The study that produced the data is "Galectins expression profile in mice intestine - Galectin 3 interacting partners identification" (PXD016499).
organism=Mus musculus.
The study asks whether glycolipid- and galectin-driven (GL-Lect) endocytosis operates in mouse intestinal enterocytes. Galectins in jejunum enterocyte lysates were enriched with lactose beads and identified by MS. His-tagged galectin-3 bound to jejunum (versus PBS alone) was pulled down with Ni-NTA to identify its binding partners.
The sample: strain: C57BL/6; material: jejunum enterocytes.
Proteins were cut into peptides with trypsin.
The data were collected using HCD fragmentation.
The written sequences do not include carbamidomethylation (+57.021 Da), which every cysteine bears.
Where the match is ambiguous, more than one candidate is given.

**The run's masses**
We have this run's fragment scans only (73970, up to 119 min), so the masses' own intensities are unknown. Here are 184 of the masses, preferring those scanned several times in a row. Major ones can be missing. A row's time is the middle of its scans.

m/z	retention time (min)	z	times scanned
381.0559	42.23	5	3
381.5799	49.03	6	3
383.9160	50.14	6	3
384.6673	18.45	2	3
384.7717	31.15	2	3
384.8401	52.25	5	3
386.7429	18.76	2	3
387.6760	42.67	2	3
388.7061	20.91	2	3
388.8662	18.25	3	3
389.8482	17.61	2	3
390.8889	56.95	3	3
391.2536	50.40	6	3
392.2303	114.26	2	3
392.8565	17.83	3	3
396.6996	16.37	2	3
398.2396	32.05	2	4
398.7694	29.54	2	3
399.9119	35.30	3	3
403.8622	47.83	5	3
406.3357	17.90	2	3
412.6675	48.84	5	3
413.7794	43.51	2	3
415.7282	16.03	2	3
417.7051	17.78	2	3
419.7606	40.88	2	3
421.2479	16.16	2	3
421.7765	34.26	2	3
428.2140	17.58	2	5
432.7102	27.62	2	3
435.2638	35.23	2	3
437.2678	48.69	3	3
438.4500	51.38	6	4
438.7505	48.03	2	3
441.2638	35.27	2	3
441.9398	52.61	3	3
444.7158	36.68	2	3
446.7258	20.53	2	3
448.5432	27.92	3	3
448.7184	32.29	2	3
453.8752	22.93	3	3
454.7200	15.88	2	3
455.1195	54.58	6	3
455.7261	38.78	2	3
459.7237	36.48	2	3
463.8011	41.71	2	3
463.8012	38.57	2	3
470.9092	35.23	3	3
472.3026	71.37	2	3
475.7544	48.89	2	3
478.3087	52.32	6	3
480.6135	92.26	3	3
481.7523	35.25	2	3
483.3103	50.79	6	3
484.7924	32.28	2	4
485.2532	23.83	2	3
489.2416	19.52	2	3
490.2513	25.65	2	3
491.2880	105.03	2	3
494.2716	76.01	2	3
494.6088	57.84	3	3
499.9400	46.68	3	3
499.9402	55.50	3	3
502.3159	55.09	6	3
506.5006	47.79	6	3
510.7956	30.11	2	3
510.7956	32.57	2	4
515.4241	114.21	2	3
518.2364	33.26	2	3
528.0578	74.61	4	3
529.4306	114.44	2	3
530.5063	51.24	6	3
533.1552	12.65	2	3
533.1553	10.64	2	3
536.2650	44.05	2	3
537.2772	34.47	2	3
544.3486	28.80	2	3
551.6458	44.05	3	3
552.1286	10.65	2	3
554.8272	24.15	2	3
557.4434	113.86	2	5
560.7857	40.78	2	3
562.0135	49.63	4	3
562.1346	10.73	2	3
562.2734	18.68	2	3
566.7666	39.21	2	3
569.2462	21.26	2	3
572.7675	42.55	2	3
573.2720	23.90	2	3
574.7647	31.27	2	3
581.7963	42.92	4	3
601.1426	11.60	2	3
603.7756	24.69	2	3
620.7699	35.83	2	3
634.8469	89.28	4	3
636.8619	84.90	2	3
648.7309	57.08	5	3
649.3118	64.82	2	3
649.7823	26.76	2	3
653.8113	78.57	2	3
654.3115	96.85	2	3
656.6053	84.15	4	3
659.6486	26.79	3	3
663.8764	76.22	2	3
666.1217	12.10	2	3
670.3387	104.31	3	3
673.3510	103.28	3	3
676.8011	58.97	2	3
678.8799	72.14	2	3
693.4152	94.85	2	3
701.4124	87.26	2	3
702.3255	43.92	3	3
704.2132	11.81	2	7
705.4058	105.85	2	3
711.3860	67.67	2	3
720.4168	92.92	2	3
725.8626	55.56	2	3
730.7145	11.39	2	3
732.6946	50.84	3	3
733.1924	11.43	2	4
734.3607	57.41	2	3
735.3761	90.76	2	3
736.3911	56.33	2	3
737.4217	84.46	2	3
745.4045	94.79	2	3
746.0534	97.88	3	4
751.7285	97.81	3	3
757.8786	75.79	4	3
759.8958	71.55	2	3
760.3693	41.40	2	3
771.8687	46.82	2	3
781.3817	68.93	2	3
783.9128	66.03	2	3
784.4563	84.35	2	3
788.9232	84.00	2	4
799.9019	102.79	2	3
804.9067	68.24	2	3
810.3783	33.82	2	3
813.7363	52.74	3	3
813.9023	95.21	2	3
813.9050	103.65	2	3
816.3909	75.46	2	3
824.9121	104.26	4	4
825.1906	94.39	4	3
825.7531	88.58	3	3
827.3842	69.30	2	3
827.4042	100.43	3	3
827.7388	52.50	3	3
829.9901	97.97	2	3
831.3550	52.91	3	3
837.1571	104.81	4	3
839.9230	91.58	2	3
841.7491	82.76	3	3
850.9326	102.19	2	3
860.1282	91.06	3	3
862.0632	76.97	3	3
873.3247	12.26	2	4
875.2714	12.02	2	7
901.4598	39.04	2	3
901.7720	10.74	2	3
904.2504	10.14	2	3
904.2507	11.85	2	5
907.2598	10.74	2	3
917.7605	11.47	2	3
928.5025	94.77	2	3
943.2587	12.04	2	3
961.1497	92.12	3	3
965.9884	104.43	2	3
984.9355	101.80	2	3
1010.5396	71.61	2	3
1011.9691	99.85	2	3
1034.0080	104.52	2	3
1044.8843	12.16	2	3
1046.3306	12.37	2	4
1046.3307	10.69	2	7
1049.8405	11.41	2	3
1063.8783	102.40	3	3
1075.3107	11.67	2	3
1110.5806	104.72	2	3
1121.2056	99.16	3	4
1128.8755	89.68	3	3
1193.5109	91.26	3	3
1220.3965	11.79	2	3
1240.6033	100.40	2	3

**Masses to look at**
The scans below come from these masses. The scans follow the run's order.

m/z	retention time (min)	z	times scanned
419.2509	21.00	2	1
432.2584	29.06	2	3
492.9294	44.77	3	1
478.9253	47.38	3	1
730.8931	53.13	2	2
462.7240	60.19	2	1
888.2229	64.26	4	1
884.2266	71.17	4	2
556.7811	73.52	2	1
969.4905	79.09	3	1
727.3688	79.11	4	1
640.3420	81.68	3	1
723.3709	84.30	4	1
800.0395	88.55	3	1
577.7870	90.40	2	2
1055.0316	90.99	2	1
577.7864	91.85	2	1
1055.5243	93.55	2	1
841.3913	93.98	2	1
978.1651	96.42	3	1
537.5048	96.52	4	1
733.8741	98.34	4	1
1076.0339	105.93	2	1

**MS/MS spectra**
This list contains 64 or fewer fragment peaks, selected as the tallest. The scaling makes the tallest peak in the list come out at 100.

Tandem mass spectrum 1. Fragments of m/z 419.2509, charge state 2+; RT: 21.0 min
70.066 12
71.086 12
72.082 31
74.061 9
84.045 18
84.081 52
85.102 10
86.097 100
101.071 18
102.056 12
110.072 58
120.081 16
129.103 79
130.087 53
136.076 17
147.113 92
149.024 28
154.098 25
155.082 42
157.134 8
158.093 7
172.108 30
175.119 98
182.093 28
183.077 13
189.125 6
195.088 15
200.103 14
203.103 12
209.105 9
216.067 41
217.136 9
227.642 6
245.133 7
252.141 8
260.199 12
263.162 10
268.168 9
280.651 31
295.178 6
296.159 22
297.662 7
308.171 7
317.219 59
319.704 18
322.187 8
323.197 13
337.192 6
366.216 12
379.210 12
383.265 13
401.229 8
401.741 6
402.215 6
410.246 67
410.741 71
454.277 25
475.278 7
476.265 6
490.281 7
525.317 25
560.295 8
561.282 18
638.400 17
Assignments: y1 +K 147.113 | y2 +L 260.199 | y3 +G 317.219 | y4 +H 454.277 | y4(2+) 227.642 | y5 +A 525.317 | y5(2+) 263.162 | y6 +L 638.400 | y6(2+) 319.704 | b2 +QA 200.103 | y1-18 129.103 | y1-17 130.087 | b2-18 182.093 | b2-17 183.077 | b3-18 295.178 | b3-17 296.159 | b4-18 366.216 | b5-18(2+) 252.141 | b6-18 560.295 | b6-17 561.282 | b6-18(2+) 280.651 | b7-18(2+) 337.192 | a1 101.071 | a2 172.108 | precursor-18(2+) 410.246 | precursor-17(2+) 410.741 | int HG 195.088 | int AH 209.105 | int HGL 308.171 | int LAH 322.187 | int LAHG 379.210 | imm. Q-17 84.045 | imm. K-17 84.081 | imm. L/I 86.097 | imm. H 110.072
Top hit: QALAHGLK 99%

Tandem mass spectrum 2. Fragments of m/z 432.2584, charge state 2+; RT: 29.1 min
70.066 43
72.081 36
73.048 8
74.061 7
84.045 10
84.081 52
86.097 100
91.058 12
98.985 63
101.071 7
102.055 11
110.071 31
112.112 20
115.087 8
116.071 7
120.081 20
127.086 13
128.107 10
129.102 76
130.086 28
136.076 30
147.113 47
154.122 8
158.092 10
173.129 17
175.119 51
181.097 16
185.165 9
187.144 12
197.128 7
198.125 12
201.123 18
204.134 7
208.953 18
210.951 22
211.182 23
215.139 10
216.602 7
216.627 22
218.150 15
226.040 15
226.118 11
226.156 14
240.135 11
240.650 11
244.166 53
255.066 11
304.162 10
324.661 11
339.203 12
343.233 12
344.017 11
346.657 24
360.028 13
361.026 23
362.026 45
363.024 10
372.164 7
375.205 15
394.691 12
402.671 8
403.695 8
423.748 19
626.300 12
Assignments: none
Top hit: no reliable match

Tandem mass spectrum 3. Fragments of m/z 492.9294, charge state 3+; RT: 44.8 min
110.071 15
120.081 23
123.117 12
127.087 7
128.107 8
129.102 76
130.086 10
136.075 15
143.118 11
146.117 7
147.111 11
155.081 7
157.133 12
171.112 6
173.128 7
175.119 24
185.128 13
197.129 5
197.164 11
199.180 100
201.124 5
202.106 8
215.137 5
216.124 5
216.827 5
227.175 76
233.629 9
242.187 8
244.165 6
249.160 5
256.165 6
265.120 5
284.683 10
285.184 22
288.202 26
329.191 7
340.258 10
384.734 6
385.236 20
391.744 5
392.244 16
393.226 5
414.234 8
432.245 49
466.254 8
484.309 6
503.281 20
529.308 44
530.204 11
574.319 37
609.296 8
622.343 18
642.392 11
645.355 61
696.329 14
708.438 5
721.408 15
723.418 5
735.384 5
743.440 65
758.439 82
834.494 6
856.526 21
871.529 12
Assignments: y1 +R 175.119 | y3 +GP 329.191 | y4 +H 466.254 | y4(2+) 233.629 | y6 +GV 622.343 | y7 +V 721.408 | y8 +L 834.494 | b2 +[Delta:H(2)C(2)]-AG 155.081 | b5 +NNM[Oxidation] 530.204 | a2 127.087 | imm. H 110.071
Top hit: [Delta:H(2)C(2)]-AGNNM[Oxidation]LLVGVHGPR 35%; or other 65%

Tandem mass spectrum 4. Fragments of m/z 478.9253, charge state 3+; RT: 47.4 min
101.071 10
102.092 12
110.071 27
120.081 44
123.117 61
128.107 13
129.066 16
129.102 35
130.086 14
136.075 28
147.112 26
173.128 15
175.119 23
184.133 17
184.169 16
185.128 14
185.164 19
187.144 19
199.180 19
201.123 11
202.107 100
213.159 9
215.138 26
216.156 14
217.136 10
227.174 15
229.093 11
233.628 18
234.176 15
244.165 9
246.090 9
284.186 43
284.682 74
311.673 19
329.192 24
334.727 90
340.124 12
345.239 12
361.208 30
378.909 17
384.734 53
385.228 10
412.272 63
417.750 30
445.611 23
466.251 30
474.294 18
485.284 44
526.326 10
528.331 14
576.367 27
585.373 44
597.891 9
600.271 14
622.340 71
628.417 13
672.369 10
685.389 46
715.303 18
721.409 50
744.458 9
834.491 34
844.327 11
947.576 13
Assignments: y1 +R 175.119 | y3 +GP 329.192 | y4 +H 466.251 | y4(2+) 233.628 | y6 +GV 622.340 | y6(2+) 311.673 | y7 +V 721.409 | y7(2+) 361.208 | y8 +L 834.491 | y8(2+) 417.750 | y9 +L 947.576 | y9(2+) 474.294 | b2 +AG 129.066 | b4-17 340.124 | a2 101.071 | imm. H 110.071
Top hit: AGNNMLLVGVHGPR 99%

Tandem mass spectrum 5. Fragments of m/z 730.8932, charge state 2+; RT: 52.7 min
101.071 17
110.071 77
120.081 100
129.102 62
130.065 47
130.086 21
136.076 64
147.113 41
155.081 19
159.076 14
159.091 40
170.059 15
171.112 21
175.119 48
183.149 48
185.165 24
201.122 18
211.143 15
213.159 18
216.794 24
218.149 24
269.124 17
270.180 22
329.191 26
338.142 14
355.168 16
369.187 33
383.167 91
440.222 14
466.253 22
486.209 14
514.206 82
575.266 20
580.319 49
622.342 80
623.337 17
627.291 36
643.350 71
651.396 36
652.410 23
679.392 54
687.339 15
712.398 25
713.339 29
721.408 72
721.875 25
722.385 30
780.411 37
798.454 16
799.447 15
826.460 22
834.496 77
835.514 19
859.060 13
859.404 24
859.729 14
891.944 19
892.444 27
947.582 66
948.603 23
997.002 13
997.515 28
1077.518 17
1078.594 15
Compared with scan 4, the neutral mass is about 26.02 Da heavier. Shared peaks include scan 4's y1, y3, y4, y6, y7, y8 and y9. Shifted by that mass: scan 4's b2 to 155.081.
Assignments: y1 +R 175.119 | y3 +GP 329.191 | y4 +H 466.253 | y6 +GV 622.342 | y7 +V 721.408 | y8 +L 834.496 | y9 +L 947.582 | b2 +[Delta:H(2)C(2)]-AG 155.081 | b3 +N 269.124 | b4 +N 383.167 | b5 +M 514.206 | b6 +L 627.291 | a5 486.209 | precursor-17(2+) 722.385 | int LVG 270.180 | imm. H 110.071
Top hit: [Delta:H(2)C(2)]-AGNNMLLVGVHGPR 90%

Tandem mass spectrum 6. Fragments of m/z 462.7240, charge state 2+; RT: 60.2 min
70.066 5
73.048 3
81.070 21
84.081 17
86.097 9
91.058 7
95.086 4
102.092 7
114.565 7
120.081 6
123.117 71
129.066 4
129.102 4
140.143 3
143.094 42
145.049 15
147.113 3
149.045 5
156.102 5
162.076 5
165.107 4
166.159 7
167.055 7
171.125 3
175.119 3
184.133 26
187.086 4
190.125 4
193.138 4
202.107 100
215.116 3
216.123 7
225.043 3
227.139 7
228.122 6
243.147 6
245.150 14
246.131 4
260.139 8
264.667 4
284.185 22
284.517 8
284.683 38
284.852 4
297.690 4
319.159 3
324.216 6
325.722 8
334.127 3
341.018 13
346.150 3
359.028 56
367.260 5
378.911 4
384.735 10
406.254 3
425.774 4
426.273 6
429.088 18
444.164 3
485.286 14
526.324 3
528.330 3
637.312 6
Assignments: y1 +R 175.119 | y5 637.312 | y5(2+) 319.159 | a2 260.139 | imm. P 70.066 | imm. F 120.081
Top hit: TWPMFSR 75%; or other 25%

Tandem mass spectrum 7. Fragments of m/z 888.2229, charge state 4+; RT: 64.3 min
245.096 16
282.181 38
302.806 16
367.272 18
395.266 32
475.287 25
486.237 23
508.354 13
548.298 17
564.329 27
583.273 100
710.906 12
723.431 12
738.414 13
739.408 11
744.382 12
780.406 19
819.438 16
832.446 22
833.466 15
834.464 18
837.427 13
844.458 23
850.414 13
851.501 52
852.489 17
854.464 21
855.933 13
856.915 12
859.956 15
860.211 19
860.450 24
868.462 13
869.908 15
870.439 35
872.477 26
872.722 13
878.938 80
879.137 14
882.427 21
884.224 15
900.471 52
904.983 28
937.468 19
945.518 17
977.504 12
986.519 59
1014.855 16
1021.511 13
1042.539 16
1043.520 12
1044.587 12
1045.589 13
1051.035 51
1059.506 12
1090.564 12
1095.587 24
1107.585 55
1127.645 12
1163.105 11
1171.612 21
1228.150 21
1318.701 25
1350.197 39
Assignments: y4 475.287 | y10 1127.645 | y10(2+) 564.329 | y12(2+) +RH 710.906 | y15(2+) +ATD 854.464 | y16(2+) +T 904.983 | y17(2+) +Y 986.519 | y18(2+) +E 1051.035 | y19(2+) +L 1107.585 | y20(2+) +Q 1171.612 | y21(2+) +L 1228.150 | y23(2+) +PM[Oxidation] 1350.197 | y23(3+) 900.471 | y26(3+) +NTQ 1014.855 | y30(4+) 859.956 | b3 +IPA 282.181 | b4 +L 395.266 | b5 +L 508.354 | b7 +NT 723.431 | b8 +Q 851.501 | b10 +PM[Oxidation] 1095.587 | y17-18(2+) 977.504 | y18-17(2+) 1042.539 | y20-17(2+) 1163.105 | b8-17 834.464 | b12-18 1318.701 | a4 367.272 | int PM[Oxidation] 245.096 | int QPM[Oxidation]L 486.237 | y30(4+) M+1 860.211
Top hit: IPALLNTQPM[Oxidation]LQLEYTATDRHPQALKDVQTK 98%

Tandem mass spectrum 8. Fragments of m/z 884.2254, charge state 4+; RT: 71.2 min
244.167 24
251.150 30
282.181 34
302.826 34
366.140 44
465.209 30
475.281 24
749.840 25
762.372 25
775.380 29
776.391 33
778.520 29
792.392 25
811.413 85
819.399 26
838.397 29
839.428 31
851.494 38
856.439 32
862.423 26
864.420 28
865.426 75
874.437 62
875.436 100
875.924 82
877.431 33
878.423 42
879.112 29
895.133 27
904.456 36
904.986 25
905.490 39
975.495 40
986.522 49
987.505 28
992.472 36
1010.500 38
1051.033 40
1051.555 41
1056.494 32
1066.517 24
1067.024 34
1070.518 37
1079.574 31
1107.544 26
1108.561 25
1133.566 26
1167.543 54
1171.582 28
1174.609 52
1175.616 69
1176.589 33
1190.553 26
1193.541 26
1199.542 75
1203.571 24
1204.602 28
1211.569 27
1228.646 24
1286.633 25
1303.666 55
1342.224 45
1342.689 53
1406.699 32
Relative to scan 7, the neutral mass is about 15.99 Da lighter. Shared peaks include scan 7's b3, b8, y4, y16(2+), y17(2+) and y18(2+). Shifted by that mass, divided by the ion's charge: scan 7's b10 to 1079.574, y23(2+) to 1342.224, y23(3+) to 895.133.
Assignments: y4 475.281 | y16(2+) 904.986 | y17(2+) +Y 986.522 | y18(2+) +E 1051.033 | y23(2+) 1342.224 | y23(3+) 895.133 | b3 +IPA 282.181 | b8 851.494 | b10 +PM 1079.574 | y16(2+) M+1 905.490
Top hit: IPALLNTQPMLQLEYTATDRHPQALKDVQTK 60%; or other 40%

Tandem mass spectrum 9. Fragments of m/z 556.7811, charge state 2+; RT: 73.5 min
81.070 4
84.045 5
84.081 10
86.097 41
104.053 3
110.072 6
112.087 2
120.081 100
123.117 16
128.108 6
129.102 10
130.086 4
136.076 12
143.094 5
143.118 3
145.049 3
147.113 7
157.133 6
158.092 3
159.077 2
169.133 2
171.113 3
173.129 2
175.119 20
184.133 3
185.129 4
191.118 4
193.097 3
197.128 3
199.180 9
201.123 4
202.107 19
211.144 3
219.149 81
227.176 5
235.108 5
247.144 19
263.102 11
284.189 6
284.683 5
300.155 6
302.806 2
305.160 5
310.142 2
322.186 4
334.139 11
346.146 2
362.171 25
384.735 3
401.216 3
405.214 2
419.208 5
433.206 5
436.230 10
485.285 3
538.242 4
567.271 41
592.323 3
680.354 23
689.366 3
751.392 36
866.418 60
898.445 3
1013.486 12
Assignments: y1 +R 175.119 | y2 +F 322.186 | y3 +N 436.230 | y4 +M 567.271 | y5 +I 680.354 | y6 +A 751.392 | y7 +D 866.418 | y8 +F 1013.486 | b2 +VF 247.144 | b3 +D 362.171 | b4 +A 433.206 | y1-17 158.092 | y2-17 305.160 | y3-17 419.208 | a2 219.149 | a4 405.214 | int AI-28 157.133 | int AI 185.129 | int FD-28 235.108 | int FD 263.102 | int DAI 300.155 | int FDA 334.139 | imm. L/I 86.097 | imm. M 104.053 | imm. R-17 112.087 | imm. F 120.081
Top hit: VFDAIMNFR 99%

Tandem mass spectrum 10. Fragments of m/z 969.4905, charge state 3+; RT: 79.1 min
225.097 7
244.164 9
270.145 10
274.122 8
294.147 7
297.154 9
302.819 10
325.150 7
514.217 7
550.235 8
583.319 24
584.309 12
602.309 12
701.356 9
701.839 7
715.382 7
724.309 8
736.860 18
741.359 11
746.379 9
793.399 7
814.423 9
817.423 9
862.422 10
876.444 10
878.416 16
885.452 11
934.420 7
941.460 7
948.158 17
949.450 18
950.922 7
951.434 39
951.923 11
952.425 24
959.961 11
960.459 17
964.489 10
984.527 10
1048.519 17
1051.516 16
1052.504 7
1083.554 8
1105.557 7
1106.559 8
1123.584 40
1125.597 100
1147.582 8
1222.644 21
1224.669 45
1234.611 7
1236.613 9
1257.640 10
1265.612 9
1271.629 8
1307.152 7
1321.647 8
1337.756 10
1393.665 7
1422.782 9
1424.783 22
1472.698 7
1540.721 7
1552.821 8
Assignments: y2 +M[Oxidation]K 294.147 | y7 741.359 | y8 +H 878.416 | y9 +A 949.450 | y10 +V 1048.519 | y11 +V 1147.582 | y12 +S 1234.611 | y13 +S 1321.647 | b2 +IC 274.122 | b4 +EF 550.235 | b7 +LGR 876.444 | b12(2+) 701.356 | b13 +A 1472.698 | b13(2+) 736.860 | b14(2+) +L 793.399 | b20(2+) 1083.554 | b24(2+) 1271.629 | b25(2+) +A 1307.152 | y9-64 885.452 | y10-64 984.527 | b10-18 1125.597 | precursor-64(3+) 948.158
Top hit: ICEFLGRPLGEEALSSVVAHSAFAAM[Oxidation]K 99%
Probably mixed in: GLVEFQDVSFAYPNQPK, charge 2, m/z 969.98; its peaks: y2 244.164 | y5 583.319 | y6 746.379 | y8 964.489 | y9 1051.516 | y11 1265.612 | y12 1393.665

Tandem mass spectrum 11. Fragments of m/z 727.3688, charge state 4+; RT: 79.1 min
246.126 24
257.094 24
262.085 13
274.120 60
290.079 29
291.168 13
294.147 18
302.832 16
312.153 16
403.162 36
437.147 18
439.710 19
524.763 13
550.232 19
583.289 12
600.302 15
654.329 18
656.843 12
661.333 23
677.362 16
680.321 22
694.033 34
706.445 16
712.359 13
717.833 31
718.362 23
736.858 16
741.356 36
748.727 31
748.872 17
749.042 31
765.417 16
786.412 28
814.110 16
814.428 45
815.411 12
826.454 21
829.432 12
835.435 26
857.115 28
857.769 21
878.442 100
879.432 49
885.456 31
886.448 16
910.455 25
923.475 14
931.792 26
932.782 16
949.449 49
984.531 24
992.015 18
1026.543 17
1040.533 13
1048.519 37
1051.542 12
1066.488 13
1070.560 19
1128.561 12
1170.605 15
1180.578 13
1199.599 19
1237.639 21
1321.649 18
Same neutral mass as scan 10, at another charge and at about the same time. Shared peaks include that scan's b2, b4, b13(2+), y2, y7, y9, y10 and y13.
Assignments: y2 +M[Oxidation]K 294.147 | y5 +FAA 583.289 | y6 +A 654.329 | y7 +S 741.356 | y8(2+) +H 439.710 | y9 +A 949.449 | y10 +V 1048.519 | y10(2+) 524.763 | y13 +SSV 1321.649 | y13(2+) 661.333 | y22(3+) 748.727 | y23(3+) +L 786.412 | y24(3+) +F 835.435 | y25(3+) +E 878.442 | y26(3+) +C 931.792 | b2 +IC 274.120 | b3 +E 403.162 | b4 +F 550.232 | b13(2+) 736.858 | y7-64 677.362 | y9-64 885.456 | y23-17(2+) 1170.605 | a2 246.126 | int CE-28 262.085 | int CE 290.079 | int CEF 437.147
Top hit: ICEFLGRPLGEEALSSVVAHSAFAAM[Oxidation]K 99%

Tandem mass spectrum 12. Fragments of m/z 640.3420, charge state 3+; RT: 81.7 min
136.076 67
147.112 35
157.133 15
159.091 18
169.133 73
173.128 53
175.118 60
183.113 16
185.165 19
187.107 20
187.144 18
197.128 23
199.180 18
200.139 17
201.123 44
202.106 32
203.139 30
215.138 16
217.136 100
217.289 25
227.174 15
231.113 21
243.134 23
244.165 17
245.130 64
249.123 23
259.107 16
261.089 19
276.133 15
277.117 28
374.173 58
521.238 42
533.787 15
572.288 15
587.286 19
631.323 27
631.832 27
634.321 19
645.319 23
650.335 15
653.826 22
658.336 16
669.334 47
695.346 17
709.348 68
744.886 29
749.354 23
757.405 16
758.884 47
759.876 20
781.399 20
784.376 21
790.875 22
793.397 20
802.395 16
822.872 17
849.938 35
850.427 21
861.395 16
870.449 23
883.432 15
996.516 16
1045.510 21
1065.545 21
Assignments: y2 +LA 203.139 | b2 +IM 245.130 | b3 +E 374.173 | b4 +F 521.238 | b5 +I 634.321 | b10(2+) 645.319 | b11(2+) +Q 709.348 | b12(2+) +V 758.884 | b14-18(2+) 849.938 | b14-17(2+) 850.427 | a2 217.136
Top hit: IMEFIKENHFQVLSLA 99%

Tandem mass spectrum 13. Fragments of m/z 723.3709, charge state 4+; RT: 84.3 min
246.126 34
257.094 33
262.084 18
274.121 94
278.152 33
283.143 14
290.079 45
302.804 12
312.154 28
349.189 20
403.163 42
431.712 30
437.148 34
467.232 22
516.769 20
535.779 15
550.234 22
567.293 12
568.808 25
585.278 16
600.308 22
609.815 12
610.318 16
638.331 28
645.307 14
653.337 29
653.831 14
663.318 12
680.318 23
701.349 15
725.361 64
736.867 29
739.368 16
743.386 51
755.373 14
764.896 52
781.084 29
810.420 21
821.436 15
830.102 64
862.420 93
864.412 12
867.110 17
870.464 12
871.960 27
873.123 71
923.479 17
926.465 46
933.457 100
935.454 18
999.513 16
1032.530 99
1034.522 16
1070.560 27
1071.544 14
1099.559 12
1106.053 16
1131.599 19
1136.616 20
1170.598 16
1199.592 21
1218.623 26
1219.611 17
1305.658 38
Relative to scan 11, this peptide measures about 15.99 Da lighter. Recurring here: scan 11's b2, b3, b4 and b13(2+). Moved by the same mass, divided by the ion's charge: scan 11's y2 to 278.152, y5 to 567.293, y6 to 638.331, y7 to 725.361, y8(2+) to 431.712.
Assignments: y2 +MK 278.152 | y3 +A 349.189 | y5 +FA 567.293 | y6 +A 638.331 | y7 +S 725.361 | y8 +H 862.420 | y8(2+) 431.712 | y9 +A 933.457 | y9(2+) 467.232 | y10 +V 1032.530 | y10(2+) 516.769 | y11 +V 1131.599 | y12 +S 1218.623 | y12(2+) 609.815 | y13 +S 1305.658 | y13(2+) 653.337 | y22(3+) 743.386 | y23(3+) +L 781.084 | y24(3+) +F 830.102 | y25(3+) +E 873.123 | y26(3+) +C 926.465 | b2 +IC 274.121 | b3 +E 403.163 | b4 +F 550.234 | b5 +L 663.318 | b12(2+) 701.349 | b13(2+) +A 736.867 | y20-17(2+) 999.513 | y22-17(2+) 1106.053 | b5-18 645.307 | a2 246.126 | int CE-28 262.084 | int CE 290.079 | int CEF 437.148 | y12(2+) M+1 610.318
Top hit: ICEFLGRPLGEEALSSVVAHSAFAAMK 99%

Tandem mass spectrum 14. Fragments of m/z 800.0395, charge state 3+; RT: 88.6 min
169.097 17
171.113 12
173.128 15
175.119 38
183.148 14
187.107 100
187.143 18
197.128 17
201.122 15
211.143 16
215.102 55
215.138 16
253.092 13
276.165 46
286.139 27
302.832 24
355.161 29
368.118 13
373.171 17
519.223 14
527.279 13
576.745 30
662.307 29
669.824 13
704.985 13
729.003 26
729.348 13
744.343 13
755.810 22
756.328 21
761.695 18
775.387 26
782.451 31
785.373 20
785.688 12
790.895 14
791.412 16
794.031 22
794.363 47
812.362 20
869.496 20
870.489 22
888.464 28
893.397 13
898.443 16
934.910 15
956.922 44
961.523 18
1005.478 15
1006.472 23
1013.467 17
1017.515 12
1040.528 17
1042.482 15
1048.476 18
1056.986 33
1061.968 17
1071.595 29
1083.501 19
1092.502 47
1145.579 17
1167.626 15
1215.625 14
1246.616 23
Assignments: y1 +R 175.119 | y2 +T 276.165 | y5 +QEE 662.307 | y6 +L 775.387 | y7 +L 888.464 | y8 +E 1017.515 | y9 +Q 1145.579 | y10 +T 1246.616 | y16(2+) 956.922 | y17(2+) +L 1013.467 | y18(2+) +S 1056.986 | y19(2+) +A 1092.502 | y20(3+) +V 761.695 | b2 +DV 215.102 | b3 +A 286.139 | b4 +S 373.171 | y12-17(2+) 755.810 | y13-17(2+) 812.362 | y18-17(2+) 1048.476 | y19-18(2+) 1083.501 | b4-18 355.161 | a2 187.107 | precursor-18(3+) 794.031 | precursor-17(3+) 794.363 | int VA 171.113 | int SL-28 173.128 | int SL 201.122
Top hit: DVASLGSQLQDTQELLQEETR and a calcium ion in place of two protons (+37.947 Da), position not fixed by the fragments 90%

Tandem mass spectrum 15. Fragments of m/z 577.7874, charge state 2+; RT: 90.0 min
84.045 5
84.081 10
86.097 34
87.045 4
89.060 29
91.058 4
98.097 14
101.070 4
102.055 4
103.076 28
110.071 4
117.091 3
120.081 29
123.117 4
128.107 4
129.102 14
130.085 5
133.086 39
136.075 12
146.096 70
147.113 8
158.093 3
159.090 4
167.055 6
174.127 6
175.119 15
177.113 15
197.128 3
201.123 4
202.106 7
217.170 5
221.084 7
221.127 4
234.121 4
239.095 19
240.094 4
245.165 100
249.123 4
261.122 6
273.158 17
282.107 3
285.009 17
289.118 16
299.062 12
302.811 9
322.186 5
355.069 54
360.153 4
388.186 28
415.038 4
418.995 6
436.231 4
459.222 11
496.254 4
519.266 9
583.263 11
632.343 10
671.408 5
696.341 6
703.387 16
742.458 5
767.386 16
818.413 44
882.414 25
Compared with scan 9, the neutral mass is about 42.01 Da heavier. Recurring here: that scan's y1, y2 and y3.
Assignments: y1 +R 175.119 | y2 +F 322.186 | y3 +N 436.231 | y4 +M[Oxidation] 583.263 | y5 +I 696.341 | y6 +A 767.386 | y7 +D 882.414 | b2 +[Delta:H(2)C(2)]-VF 273.158 | b3 +D 388.186 | b4 +A 459.222 | y1-17 158.093 | y4-64 519.266 | y6-64 703.387 | y7-64 818.413 | a1 98.097 | a2 245.165 | imm. L/I 86.097 | imm. F 120.081
Top hit: [Delta:H(2)C(2)]-VFDAIM[Oxidation]NFR 85%; or other 15%

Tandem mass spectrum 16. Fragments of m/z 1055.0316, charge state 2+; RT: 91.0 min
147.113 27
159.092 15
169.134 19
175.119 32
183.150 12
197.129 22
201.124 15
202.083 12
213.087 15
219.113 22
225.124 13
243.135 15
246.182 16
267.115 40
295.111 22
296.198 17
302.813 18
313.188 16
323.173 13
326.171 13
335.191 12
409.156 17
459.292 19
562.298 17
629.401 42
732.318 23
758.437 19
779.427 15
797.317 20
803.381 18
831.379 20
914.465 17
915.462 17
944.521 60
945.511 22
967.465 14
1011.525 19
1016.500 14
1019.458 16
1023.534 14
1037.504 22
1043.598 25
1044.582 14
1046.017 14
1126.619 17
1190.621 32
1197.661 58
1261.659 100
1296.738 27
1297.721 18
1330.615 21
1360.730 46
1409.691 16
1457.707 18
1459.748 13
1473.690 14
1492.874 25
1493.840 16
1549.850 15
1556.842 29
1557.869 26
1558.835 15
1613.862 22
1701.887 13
Assignments: y1 +K 147.113 | y2 +V 246.182 | y4 +NV 459.292 | y6 +GL 629.401 | y7 +E 758.437 | y8 +W 944.521 | y9 +V 1043.598 | y10 +M[Oxidation] 1190.621 | y11 +A 1261.659 | y12 +V 1360.730 | y14 +PV 1556.842 | y15 +G 1613.862 | b2 +YM 295.111 | b3 +N 409.156 | y10-64 1126.619 | y11-64 1197.661 | y12-64 1296.738 | b8-17 831.379 | b14-64 1473.690 | a2 267.115 | precursor-18(2+) 1046.017 | int PV-28 169.134 | int PV 197.129 | int NS 202.083 | int PVV 296.198 | int NVV 313.188 | imm. W 159.092
Top hit: YMNSGPVVAM[Oxidation]VWEGLNVVK 99%

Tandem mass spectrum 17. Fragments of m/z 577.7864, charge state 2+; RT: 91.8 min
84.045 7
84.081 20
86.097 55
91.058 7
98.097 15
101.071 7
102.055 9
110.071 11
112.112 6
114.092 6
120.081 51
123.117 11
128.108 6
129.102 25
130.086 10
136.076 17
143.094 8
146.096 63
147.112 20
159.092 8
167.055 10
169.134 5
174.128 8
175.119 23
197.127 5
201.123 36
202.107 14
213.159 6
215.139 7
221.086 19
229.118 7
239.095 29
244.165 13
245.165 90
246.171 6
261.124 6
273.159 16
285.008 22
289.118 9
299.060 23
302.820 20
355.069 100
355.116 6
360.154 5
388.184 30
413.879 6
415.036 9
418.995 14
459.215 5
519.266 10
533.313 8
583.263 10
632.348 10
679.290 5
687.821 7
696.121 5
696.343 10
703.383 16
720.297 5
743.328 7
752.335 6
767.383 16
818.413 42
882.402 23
Same precursor as scan 15, but 2 min later. Recurring here: that scan's b2, b3, b4, y1, y4, y5, y6 and y7.
Assignments: y1 +R 175.119 | y4 +M[Oxidation]NF 583.263 | y5 +I 696.343 | y6 +A 767.383 | y7 +D 882.402 | b2 +[Delta:H(2)C(2)]-VF 273.159 | b3 +D 388.184 | b4 +A 459.215 | y4-64 519.266 | y5-64 632.348 | y6-64 703.383 | y7-64 818.413 | a1 98.097 | a2 245.165 | imm. L/I 86.097 | imm. F 120.081
Top hit: [Delta:H(2)C(2)]-VFDAIM[Oxidation]NFR 85%; or other 15%

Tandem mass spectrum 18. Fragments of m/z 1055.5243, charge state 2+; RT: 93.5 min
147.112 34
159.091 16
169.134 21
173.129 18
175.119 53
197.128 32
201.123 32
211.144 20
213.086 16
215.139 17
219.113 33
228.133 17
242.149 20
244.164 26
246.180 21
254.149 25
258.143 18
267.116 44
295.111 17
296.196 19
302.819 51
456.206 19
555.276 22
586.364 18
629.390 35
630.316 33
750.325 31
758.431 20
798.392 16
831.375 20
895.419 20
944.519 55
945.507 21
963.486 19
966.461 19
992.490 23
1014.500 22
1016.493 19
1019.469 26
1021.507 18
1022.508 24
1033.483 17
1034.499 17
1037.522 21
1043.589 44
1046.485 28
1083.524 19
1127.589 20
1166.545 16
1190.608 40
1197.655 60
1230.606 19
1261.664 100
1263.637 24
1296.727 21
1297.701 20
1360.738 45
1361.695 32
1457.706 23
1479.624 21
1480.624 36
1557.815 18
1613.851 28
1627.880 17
Compared with scan 16, the neutral mass is about 0.99 Da heavier. Shared peaks include that scan's y6, y7, y8, y9, y10, y11, y12 and y15.
Assignments: y1 +K 147.112 | y2 +V 246.180 | y6 629.390 | y7 +E 758.431 | y8 +W 944.519 | y9 +V 1043.589 | y10 +M[Oxidation] 1190.608 | y11 +A 1261.664 | y12 +V 1360.738 | y15 +GPV 1613.851 | b2 +YM 295.111 | b7 750.325 | b11 1166.545 | y11-64 1197.655 | y12-64 1296.727 | b8-18 831.375 | a2 267.116 | int GPV 254.149 | int PVV 296.196 | imm. W 159.091
Top hit: YMN[Deamidated]SGPVVAM[Oxidation]VWEGLNVVK 90%

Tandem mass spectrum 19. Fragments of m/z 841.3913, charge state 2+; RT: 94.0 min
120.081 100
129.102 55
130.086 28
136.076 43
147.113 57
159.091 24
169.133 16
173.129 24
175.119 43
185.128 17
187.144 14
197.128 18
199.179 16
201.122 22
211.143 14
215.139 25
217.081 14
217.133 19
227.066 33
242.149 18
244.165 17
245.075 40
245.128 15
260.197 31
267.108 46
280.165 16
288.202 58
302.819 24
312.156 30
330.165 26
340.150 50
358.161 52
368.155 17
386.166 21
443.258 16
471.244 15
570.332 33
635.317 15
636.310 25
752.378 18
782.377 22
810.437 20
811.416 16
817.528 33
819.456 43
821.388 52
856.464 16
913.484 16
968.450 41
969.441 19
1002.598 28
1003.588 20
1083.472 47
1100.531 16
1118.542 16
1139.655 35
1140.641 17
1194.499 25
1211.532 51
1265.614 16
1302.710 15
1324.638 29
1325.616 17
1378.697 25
Assignments: y1 +R 175.119 | y2 +L 288.202 | y5 +TMD 635.317 | y8 +GEF 968.450 | y9 +D 1083.472 | y10 +Q 1211.532 | b2 +[Acetyl]-DS 245.075 | b3 +L 358.161 | b4 +L 471.244 | y10-17 1194.499 | b2-18 227.066 | b3-18 340.150 | a2 217.081 | a3 330.165 | imm. F 120.081
Top hit: [Acetyl]-DSLLQDGEFTMDLR 85%; or other 15%

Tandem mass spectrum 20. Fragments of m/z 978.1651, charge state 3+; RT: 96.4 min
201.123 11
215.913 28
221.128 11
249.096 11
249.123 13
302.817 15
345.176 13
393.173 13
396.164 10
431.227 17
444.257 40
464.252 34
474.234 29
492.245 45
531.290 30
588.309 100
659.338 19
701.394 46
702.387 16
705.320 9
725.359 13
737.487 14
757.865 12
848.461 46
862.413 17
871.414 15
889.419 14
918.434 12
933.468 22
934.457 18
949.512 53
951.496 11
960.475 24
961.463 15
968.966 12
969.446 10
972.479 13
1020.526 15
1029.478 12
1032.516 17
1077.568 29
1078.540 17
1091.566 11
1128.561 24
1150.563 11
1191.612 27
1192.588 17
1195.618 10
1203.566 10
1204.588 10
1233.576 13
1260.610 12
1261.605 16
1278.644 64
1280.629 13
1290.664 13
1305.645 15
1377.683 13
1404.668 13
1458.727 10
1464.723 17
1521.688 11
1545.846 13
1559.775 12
Assignments: y7 725.359 | y8 +H 862.413 | y10 +VA 1032.516 | y13 +SSV 1305.645 | b5 705.320 | b7 +GR 918.434 | b9 +PL 1128.561 | b13(2+) 757.865 | precursor-17(3+) 972.479
Top hit: [Acetyl]-ICEFLGRPLGEEALSSVVAHSAFAAMK 30%; or other 70%

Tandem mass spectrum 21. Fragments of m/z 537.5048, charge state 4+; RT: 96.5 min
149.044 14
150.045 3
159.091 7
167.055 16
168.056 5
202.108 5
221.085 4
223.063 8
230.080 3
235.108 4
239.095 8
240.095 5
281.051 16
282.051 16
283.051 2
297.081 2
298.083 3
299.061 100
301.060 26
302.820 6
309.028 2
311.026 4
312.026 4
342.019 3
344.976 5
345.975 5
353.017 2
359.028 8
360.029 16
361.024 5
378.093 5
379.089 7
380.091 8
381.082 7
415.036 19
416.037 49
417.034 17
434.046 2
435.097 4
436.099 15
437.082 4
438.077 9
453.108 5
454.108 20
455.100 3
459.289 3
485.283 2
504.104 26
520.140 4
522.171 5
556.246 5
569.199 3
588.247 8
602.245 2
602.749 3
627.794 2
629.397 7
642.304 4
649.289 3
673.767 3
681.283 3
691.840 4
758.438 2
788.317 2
Assignments: y4 459.289 | y6 +GL 629.397 | y11(2+) 642.304 | y12(2+) +V 691.840 | b5 569.199 | imm. W 159.091
Top hit: YM[Oxidation]NSGPVVAMVWEGLNVVK plus a calcium ion in place of two protons (+37.947 Da), site not determined 35%; or other 65%

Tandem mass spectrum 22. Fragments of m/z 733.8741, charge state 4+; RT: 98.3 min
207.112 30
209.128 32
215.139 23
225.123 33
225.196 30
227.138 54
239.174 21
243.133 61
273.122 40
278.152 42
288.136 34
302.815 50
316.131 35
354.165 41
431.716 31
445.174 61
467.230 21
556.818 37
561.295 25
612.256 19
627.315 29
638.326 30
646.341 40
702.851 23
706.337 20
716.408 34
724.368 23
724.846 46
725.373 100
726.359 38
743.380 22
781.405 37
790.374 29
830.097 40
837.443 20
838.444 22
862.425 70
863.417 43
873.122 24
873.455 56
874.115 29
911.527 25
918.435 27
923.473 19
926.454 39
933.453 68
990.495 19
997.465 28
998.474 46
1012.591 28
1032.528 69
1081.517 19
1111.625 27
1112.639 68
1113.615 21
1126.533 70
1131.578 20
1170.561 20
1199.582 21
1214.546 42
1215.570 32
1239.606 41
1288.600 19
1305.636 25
Relative to scan 13, the neutral mass is about 42.01 Da heavier. Shared peaks include scan 13's y9(2+), y10, y11, y13, y22(3+), y24(3+), y25(3+) and y26(3+). Shifted by that mass: that scan's b2 to 316.131, b3 to 445.174.
Assignments: y2 +MK 278.152 | y6 638.326 | y7 +S 725.373 | y8 +H 862.425 | y8(2+) 431.716 | y9 +A 933.453 | y9(2+) 467.230 | y10 +V 1032.528 | y11 +V 1131.578 | y13 +SS 1305.636 | y21(3+) 724.368 | y22(3+) +G 743.380 | y24(3+) +FL 830.097 | y25(3+) +E 873.122 | y26(3+) +C 926.454 | b2 +[Acetyl]-IC 316.131 | b3 +E 445.174 | b7 918.435 | y13-17 1288.600 | b8-18 997.465 | b8-17 998.474 | a2 288.136 | y25(3+) M+1 873.455
Top hit: [Acetyl]-ICEFLGRPLGEEALSSVVAHSAFAAMK 85%; or other 15%

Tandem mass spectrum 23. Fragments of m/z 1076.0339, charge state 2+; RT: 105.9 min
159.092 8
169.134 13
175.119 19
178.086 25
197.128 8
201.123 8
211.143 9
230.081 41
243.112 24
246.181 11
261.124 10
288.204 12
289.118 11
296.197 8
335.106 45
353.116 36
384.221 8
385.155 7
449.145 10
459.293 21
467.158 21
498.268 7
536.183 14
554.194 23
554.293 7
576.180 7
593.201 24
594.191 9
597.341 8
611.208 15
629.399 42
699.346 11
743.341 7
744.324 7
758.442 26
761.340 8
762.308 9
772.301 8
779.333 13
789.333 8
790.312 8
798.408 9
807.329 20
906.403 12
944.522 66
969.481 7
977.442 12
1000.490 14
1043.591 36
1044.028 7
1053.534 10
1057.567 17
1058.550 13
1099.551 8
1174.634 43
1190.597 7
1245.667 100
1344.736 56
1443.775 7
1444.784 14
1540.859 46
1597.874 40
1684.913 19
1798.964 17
Relative to scan 16, this peptide measures about 42.00 Da heavier. Recurring here: scan 16's y2, y4, y6, y7, y8 and y9.
Assignments: y2 +VK 246.181 | y4 +NV 459.293 | y6 +GL 629.399 | y7 +E 758.442 | y8 +W 944.522 | y9 +V 1043.591 | y10 +M 1174.634 | y11 +A 1245.667 | y12 +V 1344.736 | y14 +PV 1540.859 | y15 +G 1597.874 | y16 +S 1684.913 | y17 +N 1798.964 | b2 +[Acetyl]-YM[Oxidation] 353.116 | b3 +N 467.158 | b4 +S 554.194 | b5 +G 611.208 | b7 +PV 807.329 | b8 +V 906.403 | b9 +A 977.442 | b2-64 289.118 | b2-18 335.106 | b3-18 449.145 | b4-18 536.183 | b5-18 593.201 | b5-17 594.191 | b7-64 743.341 | b7-17 790.312 | a1 178.086 | int PV-28 169.134 | int PV 197.128 | int PVV 296.197 | int PVVAMV 597.341 | imm. W 159.092
Top hit: [Acetyl]-YM[Oxidation]NSGPVVAMVWEGLNVVK 55%; or other 45%

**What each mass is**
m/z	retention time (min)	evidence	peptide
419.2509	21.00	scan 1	QALAHGLK
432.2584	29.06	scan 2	unknown
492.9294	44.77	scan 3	[Delta:H(2)C(2)]-AGNNM[Oxidation]LLVGVHGPR (only a guess)
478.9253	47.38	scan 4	AGNNMLLVGVHGPR
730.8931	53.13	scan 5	[Delta:H(2)C(2)]-AGNNMLLVGVHGPR
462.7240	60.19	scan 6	TWPMFSR (uncertain)
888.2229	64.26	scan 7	IPALLNTQPM[Oxidation]LQLEYTATDRHPQALKDVQTK
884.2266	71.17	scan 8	IPALLNTQPMLQLEYTATDRHPQALKDVQTK (uncertain)
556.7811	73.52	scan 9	VFDAIMNFR
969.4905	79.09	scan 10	ICEFLGRPLGEEALSSVVAHSAFAAM[Oxidation]K
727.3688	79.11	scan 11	ICEFLGRPLGEEALSSVVAHSAFAAM[Oxidation]K
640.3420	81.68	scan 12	IMEFIKENHFQVLSLA
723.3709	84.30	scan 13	ICEFLGRPLGEEALSSVVAHSAFAAMK
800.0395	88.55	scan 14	DVASLGSQLQDTQELLQEETR, carrying a calcium ion in place of two protons (+37.947 Da) at an undetermined site
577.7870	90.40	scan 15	[Delta:H(2)C(2)]-VFDAIM[Oxidation]NFR
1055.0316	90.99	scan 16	YMNSGPVVAM[Oxidation]VWEGLNVVK
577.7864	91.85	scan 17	[Delta:H(2)C(2)]-VFDAIM[Oxidation]NFR
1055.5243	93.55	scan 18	YMN[Deamidated]SGPVVAM[Oxidation]VWEGLNVVK
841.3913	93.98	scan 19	[Acetyl]-DSLLQDGEFTMDLR
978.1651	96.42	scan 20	[Acetyl]-ICEFLGRPLGEEALSSVVAHSAFAAMK (only a guess)
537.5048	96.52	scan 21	YM[Oxidation]NSGPVVAMVWEGLNVVK and a calcium ion in place of two protons (+37.947 Da), position not fixed by the fragments (only a guess)
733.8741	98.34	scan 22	[Acetyl]-ICEFLGRPLGEEALSSVVAHSAFAAMK
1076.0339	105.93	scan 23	[Acetyl]-YM[Oxidation]NSGPVVAMVWEGLNVVK (uncertain)